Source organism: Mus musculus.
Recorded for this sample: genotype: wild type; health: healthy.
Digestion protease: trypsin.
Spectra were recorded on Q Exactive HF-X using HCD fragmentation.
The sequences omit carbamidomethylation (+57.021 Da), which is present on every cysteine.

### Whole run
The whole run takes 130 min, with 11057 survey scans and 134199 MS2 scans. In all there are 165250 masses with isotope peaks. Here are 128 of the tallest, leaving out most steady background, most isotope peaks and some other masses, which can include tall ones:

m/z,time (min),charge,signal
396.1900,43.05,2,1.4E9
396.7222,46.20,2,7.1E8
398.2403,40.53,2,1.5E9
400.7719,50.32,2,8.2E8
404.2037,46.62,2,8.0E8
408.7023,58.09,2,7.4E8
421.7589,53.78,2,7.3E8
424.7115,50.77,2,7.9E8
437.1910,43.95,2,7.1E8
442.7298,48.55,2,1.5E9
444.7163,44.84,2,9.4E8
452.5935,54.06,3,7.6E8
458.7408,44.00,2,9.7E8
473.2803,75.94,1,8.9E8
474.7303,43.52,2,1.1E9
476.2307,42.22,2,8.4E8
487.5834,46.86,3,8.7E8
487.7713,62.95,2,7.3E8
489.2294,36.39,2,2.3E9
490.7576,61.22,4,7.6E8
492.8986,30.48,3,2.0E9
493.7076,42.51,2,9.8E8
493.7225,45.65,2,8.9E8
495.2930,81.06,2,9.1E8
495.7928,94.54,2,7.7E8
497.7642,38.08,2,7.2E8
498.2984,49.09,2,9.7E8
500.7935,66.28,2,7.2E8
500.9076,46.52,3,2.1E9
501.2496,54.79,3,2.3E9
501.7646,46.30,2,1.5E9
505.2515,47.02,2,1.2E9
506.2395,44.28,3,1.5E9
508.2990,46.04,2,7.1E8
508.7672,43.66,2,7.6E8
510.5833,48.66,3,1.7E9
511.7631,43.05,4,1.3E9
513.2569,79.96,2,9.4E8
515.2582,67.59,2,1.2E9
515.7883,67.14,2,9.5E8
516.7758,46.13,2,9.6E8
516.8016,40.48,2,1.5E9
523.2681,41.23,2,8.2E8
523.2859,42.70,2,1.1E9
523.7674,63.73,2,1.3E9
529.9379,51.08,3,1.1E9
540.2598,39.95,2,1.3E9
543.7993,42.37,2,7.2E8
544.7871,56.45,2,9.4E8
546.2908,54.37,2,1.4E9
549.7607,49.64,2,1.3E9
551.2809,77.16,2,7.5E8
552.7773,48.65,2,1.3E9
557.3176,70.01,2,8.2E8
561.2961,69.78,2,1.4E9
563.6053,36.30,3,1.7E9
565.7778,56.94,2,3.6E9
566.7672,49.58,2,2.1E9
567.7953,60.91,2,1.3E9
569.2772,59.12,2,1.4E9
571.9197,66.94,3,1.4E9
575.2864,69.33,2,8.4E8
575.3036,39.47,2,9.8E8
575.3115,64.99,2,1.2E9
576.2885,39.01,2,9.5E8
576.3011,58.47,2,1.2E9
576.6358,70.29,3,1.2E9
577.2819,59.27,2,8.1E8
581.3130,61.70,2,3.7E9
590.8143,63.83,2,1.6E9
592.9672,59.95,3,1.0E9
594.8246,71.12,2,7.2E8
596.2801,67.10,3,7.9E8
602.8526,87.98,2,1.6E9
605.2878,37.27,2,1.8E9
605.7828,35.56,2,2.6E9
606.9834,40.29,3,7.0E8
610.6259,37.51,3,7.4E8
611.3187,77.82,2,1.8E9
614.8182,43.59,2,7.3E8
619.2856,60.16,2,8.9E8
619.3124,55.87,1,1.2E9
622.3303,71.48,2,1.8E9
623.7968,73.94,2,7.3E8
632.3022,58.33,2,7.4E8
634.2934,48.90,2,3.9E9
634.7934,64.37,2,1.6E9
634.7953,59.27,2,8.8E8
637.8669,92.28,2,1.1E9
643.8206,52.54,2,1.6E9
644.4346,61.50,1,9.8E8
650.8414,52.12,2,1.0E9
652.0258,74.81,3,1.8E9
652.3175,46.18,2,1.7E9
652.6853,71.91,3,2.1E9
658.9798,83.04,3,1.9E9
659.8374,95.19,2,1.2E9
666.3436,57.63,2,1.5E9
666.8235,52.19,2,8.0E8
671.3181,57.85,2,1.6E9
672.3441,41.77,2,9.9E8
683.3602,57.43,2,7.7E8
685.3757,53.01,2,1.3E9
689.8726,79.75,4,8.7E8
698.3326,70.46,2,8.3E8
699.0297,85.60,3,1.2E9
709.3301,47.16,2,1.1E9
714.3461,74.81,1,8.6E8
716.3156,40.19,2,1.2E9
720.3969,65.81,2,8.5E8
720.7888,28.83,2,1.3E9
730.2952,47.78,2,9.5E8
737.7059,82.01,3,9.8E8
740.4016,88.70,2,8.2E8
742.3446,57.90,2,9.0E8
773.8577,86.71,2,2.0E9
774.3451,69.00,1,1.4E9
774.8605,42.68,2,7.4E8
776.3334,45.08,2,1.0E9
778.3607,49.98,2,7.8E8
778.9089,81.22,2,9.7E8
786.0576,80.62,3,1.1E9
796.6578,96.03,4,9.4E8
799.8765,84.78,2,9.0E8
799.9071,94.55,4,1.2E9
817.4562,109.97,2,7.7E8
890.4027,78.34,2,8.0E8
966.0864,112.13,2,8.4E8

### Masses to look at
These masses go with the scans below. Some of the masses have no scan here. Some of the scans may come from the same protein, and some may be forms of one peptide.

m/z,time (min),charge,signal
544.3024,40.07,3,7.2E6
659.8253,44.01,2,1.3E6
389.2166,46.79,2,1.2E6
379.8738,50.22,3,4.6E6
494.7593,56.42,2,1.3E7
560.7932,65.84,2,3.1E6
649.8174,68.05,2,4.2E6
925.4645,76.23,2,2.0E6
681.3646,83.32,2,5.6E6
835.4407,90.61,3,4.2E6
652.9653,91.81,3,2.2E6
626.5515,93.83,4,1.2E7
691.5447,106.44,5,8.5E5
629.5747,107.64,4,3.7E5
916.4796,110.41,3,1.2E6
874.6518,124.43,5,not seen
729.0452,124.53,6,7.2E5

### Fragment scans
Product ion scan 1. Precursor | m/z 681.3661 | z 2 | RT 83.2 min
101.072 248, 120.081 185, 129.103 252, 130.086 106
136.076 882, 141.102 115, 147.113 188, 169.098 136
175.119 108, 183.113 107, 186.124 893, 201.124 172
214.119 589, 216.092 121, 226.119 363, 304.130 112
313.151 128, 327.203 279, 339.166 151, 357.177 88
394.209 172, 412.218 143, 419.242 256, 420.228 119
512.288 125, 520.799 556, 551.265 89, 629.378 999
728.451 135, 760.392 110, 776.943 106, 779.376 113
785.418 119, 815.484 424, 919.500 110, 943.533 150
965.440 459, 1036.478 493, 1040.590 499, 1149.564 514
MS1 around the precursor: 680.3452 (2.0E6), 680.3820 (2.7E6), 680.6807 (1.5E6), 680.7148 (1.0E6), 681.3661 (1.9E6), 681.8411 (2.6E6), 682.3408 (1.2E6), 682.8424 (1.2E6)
Shortlist:
#1 ASYPQSVPIPFR [0.99]
Source protein: Unconventional myosin-Ia (Myo1a, O88329)
Fragment annotation:
629.378	y5+
136.076	immonium Y
520.799	y9++
1040.590	y9+
815.484	y7+
226.119	int. PQ
419.242	y3+
101.072	immonium Q
120.081	immonium F
943.533	y8+
412.218	int. PQSV
728.451	y6+
313.151	int. PQS
512.288	y9-NH3++
304.130	b3-H2O+
175.119	y1+
Probable co-eluting peptide: NVLAGEVEMSWK (2+), giving y1+ 147.113, b2+ 214.119, b3+ 327.203, y3+ 420.228, y4+ 551.265, y6+ 779.376, y8+ 965.440, y9+ 1036.478, y10+ 1149.564

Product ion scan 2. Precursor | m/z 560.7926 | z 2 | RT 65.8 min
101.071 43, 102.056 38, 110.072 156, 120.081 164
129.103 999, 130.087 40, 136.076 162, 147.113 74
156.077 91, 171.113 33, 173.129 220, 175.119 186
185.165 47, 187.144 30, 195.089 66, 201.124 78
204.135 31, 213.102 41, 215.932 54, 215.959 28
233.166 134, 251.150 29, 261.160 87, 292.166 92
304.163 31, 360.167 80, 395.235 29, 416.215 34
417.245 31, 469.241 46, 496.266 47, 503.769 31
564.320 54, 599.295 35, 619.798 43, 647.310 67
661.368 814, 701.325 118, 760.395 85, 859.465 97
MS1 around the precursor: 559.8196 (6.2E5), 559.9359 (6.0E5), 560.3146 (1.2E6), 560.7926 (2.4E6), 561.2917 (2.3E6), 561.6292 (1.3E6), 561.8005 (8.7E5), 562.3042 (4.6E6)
Shortlist:
#1 [Gln->pyro-Glu]-QGYKPFLER [0.99]
Source protein: Unconventional myosin-Ia (Myo1a, O88329)
Fragment annotation:
661.368	y5+
175.119	y1+
120.081	immonium F
136.076	immonium Y
564.320	y4+
101.071	immonium Q
102.056	immonium E
417.245	y3+
304.163	y2+
395.235	y6++

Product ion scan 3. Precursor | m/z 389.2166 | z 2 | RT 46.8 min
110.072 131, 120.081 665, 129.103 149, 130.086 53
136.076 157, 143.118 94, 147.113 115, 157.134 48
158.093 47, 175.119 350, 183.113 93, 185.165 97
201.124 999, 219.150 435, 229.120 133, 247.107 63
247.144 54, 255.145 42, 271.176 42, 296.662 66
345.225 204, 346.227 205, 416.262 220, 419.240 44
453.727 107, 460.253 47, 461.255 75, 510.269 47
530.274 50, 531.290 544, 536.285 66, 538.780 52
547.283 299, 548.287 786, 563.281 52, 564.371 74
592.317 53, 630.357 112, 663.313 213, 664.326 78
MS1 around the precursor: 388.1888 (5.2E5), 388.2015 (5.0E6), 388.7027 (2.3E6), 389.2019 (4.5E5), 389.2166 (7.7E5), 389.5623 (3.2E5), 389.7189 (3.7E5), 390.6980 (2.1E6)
Shortlist:
#1 FVDGALR [0.98]
Source protein: DIS3-like exonuclease 2 (Dis3l2, Q8CI75)
Fragment annotation:
120.081	immonium F
531.290	y5+
219.150	a2+
175.119	y1+
416.262	y4+
630.357	y6+
247.144	b2+
158.093	y1-NH3+
271.176	y2-NH3+

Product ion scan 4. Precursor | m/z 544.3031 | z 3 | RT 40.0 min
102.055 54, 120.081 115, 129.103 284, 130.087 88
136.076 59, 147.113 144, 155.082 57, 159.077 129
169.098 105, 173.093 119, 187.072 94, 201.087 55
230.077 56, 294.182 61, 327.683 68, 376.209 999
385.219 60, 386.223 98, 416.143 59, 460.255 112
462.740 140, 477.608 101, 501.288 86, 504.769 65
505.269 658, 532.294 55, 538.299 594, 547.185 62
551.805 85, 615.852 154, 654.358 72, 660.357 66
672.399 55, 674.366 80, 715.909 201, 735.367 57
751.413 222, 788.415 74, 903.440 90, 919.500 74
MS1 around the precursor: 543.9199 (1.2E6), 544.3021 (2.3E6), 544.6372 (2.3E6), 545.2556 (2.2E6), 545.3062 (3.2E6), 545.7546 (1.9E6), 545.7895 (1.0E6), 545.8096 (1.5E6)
Shortlist:
#1 EASLKRPPTAGTQFK [0.90]
Source protein: Unconventional myosin-Ia (Myo1a, O88329)
Fragment annotation:
538.299	precursor-H2O+++
129.103	y1-H2O+
715.909	y13++
615.852	y11++
147.113	y1+
159.077	int. AS
173.093	a2+
120.081	immonium F
477.608	y13+++
130.087	y1-NH3+
501.288	y14+++
551.805	y10++
660.357	b13-H2O++
294.182	y2+
735.367	y7-NH3+
201.087	b2+
672.399	y12++
102.055	a1+

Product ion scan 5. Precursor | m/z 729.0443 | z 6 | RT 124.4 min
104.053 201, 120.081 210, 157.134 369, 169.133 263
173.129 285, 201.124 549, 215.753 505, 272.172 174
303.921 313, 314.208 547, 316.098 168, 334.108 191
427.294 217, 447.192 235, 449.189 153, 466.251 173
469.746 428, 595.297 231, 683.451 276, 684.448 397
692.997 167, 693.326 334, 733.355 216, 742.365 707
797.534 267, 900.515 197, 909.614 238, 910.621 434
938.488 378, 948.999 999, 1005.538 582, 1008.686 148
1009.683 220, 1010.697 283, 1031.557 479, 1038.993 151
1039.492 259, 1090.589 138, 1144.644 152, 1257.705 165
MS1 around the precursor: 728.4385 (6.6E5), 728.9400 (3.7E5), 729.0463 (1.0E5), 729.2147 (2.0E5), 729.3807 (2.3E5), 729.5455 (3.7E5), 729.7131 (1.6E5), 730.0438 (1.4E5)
Shortlist:
#1 FLQDKDFLVGPHISLADLVAITELMHPVGGGCPVFEGHPR [0.90]
Source protein: Glutathione S-transferase theta-1 (Gstt1, Q64471)
Fragment annotation:
948.999	b17++
742.365	y6+
1005.538	b18++
314.208	int. ISL
469.746	y8++
938.488	y8+
693.326	y19+++ M+1
1039.492	y19++ M+1
595.297	y5+
733.355	y14++
120.081	immonium F
104.053	immonium M
272.172	y2+
466.251	y4+
692.997	y19+++
1038.993	y19++
1090.589	b20++
Probable co-eluting peptide: DSMLVLLPVLLNK (2+), giving b3+ 334.108, b4+ 447.192, y8+ 909.614, y9+ 1008.686

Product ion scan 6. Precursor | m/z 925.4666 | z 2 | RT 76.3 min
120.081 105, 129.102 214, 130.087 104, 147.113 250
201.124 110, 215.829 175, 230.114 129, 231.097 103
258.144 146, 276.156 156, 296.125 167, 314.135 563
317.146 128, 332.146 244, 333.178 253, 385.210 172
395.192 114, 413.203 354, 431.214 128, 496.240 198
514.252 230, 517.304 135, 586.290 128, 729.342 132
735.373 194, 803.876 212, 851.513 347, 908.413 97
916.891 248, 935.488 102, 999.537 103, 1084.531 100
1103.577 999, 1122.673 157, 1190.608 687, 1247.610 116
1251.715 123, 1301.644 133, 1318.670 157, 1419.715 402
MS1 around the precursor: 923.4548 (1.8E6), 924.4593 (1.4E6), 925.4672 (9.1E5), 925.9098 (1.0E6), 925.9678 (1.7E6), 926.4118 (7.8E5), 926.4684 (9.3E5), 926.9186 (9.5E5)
Shortlist:
#1 ETTVTQSPASLSMAIGEK [0.99]
Source protein: Immunoglobulin kappa variable 17-121 (Igkv17-121, A0A0G2JFA8)
Fragment annotation:
1103.577	y11+
1190.608	y12+
314.135	b3-H2O+
1419.715	y14+
413.203	b4-H2O+
333.178	y3+
147.113	y1+
332.146	b3+
514.252	b5-H2O+
129.102	y1-H2O+
735.373	y7+
1318.670	y13+
276.156	y2+
258.144	y2-H2O+
517.304	y5+
1301.644	y13-NH3+
729.342	b7-H2O+
230.114	int. TQ
317.146	int. TQS
431.214	b4+
201.124	int. TV
130.087	y1-NH3+
231.097	b2+
935.488	y9+

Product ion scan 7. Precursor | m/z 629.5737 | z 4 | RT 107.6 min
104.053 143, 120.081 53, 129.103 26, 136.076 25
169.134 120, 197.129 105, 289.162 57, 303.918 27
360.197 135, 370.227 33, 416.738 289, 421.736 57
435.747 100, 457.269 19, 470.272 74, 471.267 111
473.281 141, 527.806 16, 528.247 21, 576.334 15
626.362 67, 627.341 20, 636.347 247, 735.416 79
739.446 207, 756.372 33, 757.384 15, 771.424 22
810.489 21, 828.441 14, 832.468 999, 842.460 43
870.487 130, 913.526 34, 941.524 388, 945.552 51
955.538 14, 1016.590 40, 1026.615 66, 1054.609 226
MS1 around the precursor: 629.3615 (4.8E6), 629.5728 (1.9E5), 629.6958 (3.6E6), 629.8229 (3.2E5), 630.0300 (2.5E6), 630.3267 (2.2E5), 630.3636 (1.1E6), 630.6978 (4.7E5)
Shortlist:
#1 HLNYVEFTQFLQELQLEHAR [0.60]
Source protein: Electrogenic aspartate/glutamate antiporter SLC25A12, mitochondrial (Slc25a12, Q8BH59), if the peptide is right
Fragment annotation:
120.081	immonium F
756.372	b6+
136.076	immonium Y
528.247	b4+
757.384	b18+++

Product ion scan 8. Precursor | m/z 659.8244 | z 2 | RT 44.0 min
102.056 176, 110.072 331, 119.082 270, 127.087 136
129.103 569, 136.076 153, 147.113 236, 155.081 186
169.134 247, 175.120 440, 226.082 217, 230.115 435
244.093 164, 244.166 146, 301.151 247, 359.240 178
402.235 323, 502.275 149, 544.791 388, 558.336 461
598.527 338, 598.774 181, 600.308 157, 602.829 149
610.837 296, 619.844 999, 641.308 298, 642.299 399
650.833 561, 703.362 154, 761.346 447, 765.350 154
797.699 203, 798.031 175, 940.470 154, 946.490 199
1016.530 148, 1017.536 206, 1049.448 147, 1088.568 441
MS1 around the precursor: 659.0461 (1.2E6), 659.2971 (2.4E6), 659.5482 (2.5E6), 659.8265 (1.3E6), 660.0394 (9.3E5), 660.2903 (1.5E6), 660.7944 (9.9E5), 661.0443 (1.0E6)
Shortlist:
#1 GPAGSIEQGPYDK [0.55]
Source protein: Chloride channel CLIC-like protein 1 (Clcc1, Q99LI2), if the peptide is right
Fragment annotation:
129.103	y1-H2O+
147.113	y1+
155.081	b2+
102.056	immonium E
136.076	immonium Y
127.087	a2+

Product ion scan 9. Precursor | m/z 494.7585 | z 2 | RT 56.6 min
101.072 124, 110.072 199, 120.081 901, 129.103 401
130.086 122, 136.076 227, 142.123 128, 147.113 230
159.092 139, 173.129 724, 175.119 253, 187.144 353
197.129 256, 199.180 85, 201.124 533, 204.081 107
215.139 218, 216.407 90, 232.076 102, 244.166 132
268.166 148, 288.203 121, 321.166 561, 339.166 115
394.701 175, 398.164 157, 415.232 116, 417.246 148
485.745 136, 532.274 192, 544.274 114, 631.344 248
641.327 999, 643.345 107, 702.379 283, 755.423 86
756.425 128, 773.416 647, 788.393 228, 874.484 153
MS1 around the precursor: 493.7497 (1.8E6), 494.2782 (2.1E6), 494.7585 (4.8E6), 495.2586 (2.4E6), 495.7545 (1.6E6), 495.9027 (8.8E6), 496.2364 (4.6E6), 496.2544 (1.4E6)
Shortlist:
#1 SLFPEGNPK [0.99]
Source protein: Unconventional myosin-Ia (Myo1a, O88329)
Fragment annotation:
641.327	y6+
120.081	immonium F
173.129	a2+
321.166	y6++
201.124	b2+
129.103	y1-H2O+
147.113	y1+
788.393	y7+
394.701	y7++
244.166	y2+
130.086	y1-NH3+
415.232	y4+
544.274	y5+
Probable co-eluting peptide: LTAAVDELR (2+), giving y1+ 175.119, b2+ 215.139, y2+ 288.203, y3+ 417.246, y4+ 532.274, y5+ 631.344, y6+ 702.379, y7+ 773.416

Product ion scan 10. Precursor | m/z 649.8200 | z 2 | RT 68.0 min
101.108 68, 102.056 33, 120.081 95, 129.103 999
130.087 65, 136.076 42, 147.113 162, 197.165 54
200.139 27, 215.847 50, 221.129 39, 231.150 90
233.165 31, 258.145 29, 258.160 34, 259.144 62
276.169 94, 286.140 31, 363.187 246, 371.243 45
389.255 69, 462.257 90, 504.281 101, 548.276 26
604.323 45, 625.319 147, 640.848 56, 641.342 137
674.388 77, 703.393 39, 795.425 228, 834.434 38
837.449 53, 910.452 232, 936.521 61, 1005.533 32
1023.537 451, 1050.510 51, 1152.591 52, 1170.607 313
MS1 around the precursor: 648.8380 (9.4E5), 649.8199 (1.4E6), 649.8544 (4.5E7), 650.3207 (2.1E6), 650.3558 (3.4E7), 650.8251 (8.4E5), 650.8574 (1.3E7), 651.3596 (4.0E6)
Shortlist:
#1 FTSEMVMVQAR [0.90]
Source protein: Unconventional myosin-Ia (Myo1a, O88329)
Fragment annotation:
120.081	immonium F
1050.510	y9+
604.323	y5+
221.129	a2+
703.393	y6+
834.434	y7+
102.056	immonium E
Probable co-eluting peptide: KFLDGIYVSEK (2+), giving y1+ 147.113, b2+ 276.169, y3+ 363.187, b3+ 389.255, y4+ 462.257, b4+ 504.281, y5+ 625.319, b6+ 674.388, y7+ 795.425, b7+ 837.449, y8+ 910.452, b8+ 936.521, y9+ 1023.537, b10+ 1152.591, y10+ 1170.607

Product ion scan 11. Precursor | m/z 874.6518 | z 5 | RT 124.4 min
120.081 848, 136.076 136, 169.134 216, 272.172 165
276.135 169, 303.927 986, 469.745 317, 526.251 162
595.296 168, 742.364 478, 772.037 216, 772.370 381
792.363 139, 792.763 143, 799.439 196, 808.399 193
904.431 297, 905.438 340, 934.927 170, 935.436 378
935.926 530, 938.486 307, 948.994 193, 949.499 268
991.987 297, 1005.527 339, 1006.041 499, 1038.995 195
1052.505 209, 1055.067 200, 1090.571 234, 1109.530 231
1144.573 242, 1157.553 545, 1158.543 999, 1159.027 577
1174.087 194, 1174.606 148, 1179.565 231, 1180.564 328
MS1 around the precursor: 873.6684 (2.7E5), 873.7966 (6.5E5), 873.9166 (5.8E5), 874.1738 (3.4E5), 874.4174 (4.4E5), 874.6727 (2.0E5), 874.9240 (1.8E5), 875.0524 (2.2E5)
The same neutral mass as scan 5, in a different charge state and at about the same time. Recurring here: scan 5's b18++, b20++, y2+, y5+, y6+, y8+, y8++ and y19++.
Shortlist:
#1 FLQDKDFLVGPHISLADLVAITELMHPVGGGCPVFEGHPR [0.60]
Source protein: Glutathione S-transferase theta-1 (Gstt1, Q64471), if the peptide is right
Fragment annotation:
120.081	immonium F
742.364	y6+
1005.527	b18++
1180.564	y22++
469.745	y8++
938.486	y8+
949.499	b17++ M+1
1144.573	b32+++
1090.571	b20++
1055.067	b19++
1038.995	y19++
948.994	b17++
595.296	y5+
272.172	y2+

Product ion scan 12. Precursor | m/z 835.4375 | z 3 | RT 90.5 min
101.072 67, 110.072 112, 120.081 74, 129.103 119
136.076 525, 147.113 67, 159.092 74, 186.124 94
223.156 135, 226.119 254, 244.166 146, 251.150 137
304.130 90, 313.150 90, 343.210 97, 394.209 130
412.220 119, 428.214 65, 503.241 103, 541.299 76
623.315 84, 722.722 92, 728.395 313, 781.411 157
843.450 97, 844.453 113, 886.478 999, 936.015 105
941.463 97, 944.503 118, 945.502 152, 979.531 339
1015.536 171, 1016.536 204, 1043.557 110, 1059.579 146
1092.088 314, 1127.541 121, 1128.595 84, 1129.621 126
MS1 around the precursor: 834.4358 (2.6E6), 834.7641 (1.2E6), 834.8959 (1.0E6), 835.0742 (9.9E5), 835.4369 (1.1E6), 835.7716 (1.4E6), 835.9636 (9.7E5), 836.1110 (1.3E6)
Shortlist:
#1 ASYPQSVPIPFRGDYIGLQGNPK [0.90]
Source protein: Unconventional myosin-Ia (Myo1a, O88329)
Fragment annotation:
886.478	y16++
136.076	immonium Y
979.531	y18++
1092.088	y20++
728.395	y20+++
226.119	int. PQ
781.411	y14++
244.166	y2+
129.103	y1-H2O+
412.220	int. PQSV
1043.557	y19++
936.015	y17++
304.130	b3-H2O+
313.150	int. PQS
120.081	immonium F
147.113	y1+
101.072	immonium Q
Probable co-eluting peptide: LLDAQLATGGLICPAR (2+), giving y3+ 343.210, y4+ 503.241, b5+ 541.299, y8+ 843.450, y9+ 944.503, y10+ 1015.536

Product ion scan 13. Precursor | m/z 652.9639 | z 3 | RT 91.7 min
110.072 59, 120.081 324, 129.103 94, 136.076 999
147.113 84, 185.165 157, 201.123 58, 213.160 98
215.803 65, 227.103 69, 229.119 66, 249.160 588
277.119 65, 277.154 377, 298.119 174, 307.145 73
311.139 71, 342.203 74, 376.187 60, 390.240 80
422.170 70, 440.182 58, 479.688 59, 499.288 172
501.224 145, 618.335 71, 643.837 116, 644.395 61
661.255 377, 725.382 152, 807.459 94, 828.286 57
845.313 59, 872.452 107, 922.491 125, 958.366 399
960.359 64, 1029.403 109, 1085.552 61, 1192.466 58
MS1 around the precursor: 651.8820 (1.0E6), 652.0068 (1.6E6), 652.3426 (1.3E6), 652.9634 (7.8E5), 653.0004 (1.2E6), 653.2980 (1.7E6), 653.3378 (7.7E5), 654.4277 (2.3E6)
Shortlist: not identified

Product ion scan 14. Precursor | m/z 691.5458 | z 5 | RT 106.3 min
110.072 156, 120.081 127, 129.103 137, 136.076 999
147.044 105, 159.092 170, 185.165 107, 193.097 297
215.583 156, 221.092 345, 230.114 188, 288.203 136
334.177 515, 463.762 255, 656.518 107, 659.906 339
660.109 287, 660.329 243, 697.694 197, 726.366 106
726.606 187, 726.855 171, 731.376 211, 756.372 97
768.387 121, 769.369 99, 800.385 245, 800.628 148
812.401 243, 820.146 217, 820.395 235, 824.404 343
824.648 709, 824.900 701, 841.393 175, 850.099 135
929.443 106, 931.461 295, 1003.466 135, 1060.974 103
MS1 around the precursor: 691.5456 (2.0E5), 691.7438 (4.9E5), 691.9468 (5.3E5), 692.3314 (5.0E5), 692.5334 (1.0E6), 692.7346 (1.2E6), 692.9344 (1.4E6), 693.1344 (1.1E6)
Shortlist:
#1 GYLVTQDELDQTLEEFKAQFGDKPSEGRPR [0.90]
Source protein: DNA-directed RNA polymerases I, II, and III subunit RPABC1 (Polr2e, Q80UW8)
Fragment annotation:
136.076	immonium Y
334.177	b3+
221.092	b2+
193.097	a2+
931.461	y24+++
463.762	y8++
812.401	y21+++
731.376	y19+++
697.694	y18+++
850.099	y22+++
120.081	immonium F

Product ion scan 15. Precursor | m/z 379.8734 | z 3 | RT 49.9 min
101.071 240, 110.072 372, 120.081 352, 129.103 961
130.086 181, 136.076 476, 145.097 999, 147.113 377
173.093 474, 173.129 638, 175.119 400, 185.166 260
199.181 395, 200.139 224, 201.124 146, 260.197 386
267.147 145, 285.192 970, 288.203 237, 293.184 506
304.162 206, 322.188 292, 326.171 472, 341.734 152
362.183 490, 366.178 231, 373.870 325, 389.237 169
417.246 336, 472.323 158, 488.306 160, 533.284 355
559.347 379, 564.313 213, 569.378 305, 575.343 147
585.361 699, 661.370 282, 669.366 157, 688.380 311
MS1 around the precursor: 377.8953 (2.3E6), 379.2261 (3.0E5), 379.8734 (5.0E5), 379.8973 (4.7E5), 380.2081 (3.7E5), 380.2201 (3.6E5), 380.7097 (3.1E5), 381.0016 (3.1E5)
Relative to scan 2, the neutral mass is about 17.03 Da heavier. Recurring here: that scan's y1+, y2+, y3+, y4+ and y5+.
Shortlist:
#1 QGYKPFLER [0.99]
Source protein: Unconventional myosin-Ia (Myo1a, O88329)
Fragment annotation:
136.076	immonium Y
175.119	y1+
120.081	immonium F
417.246	y3+
373.870	precursor-H2O+++
661.370	y5+
101.071	a1+
564.313	y4+
304.162	y2+

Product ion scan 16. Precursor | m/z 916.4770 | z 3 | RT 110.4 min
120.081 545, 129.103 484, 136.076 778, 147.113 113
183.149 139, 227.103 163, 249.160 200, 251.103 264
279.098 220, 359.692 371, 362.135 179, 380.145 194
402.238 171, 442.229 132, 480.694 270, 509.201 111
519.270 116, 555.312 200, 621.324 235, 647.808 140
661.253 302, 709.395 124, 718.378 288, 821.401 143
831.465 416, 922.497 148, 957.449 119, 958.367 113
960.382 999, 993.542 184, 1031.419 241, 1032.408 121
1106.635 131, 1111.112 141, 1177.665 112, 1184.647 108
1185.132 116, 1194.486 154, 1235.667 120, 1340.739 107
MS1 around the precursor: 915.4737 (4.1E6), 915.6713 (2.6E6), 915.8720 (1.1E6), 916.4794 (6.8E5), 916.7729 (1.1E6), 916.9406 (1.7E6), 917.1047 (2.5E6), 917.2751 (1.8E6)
Shortlist:
#1 DYTFYELKPHIYALANVAYQSLK [0.99]
Source protein: Unconventional myosin-Ia (Myo1a, O88329)
Fragment annotation:
136.076	immonium Y
120.081	immonium F
129.103	y1-H2O+
251.103	a2+
621.324	y5-NH3+
279.098	b2+
380.145	b3+
993.542	y9+
362.135	b3-H2O+
922.497	y8+
821.401	b13++
1111.112	y19++
647.808	b10++
1106.635	y10+
709.395	y6+
147.113	y1+
1177.665	y11+
509.201	b4-H2O+
1184.647	y20++
1340.739	y12+

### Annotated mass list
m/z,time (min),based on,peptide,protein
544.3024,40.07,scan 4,EASLKRPPTAGTQFK,Myo1a
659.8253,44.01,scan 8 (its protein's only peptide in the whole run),GPAGSIEQGPYDK (uncertain),"Clcc1, if the peptide is right (rests on one peptide)"
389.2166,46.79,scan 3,FVDGALR,Dis3l2
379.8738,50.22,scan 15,QGYKPFLER,Myo1a
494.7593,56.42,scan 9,SLFPEGNPK,Myo1a
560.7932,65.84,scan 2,[Gln->pyro-Glu]-QGYKPFLER,Myo1a
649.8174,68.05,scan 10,FTSEMVMVQAR,Myo1a
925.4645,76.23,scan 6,ETTVTQSPASLSMAIGEK,Igkv17-121
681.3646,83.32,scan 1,ASYPQSVPIPFR,Myo1a
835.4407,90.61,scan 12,ASYPQSVPIPFRGDYIGLQGNPK,Myo1a
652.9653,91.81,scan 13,not assigned,-
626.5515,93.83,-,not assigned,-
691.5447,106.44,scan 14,GYLVTQDELDQTLEEFKAQFGDKPSEGRPR,Polr2e
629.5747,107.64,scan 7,HLNYVEFTQFLQELQLEHAR (uncertain),"Slc25a12, if the peptide is right"
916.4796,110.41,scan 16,DYTFYELKPHIYALANVAYQSLK,Myo1a
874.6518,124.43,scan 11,FLQDKDFLVGPHISLADLVAITELMHPVGGGCPVFEGHPR (uncertain),"Gstt1, if the peptide is right"
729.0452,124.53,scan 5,FLQDKDFLVGPHISLADLVAITELMHPVGGGCPVFEGHPR,Gstt1

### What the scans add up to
- Scans 1, 2, 4, 9, 10, 12, 15 and 16: 7 peptides of Unconventional myosin-Ia (Myo1a, O88329). These scans cover residues 67-89, 545-568, 600-610, 629-637 and 859-881 of its 1043 residues.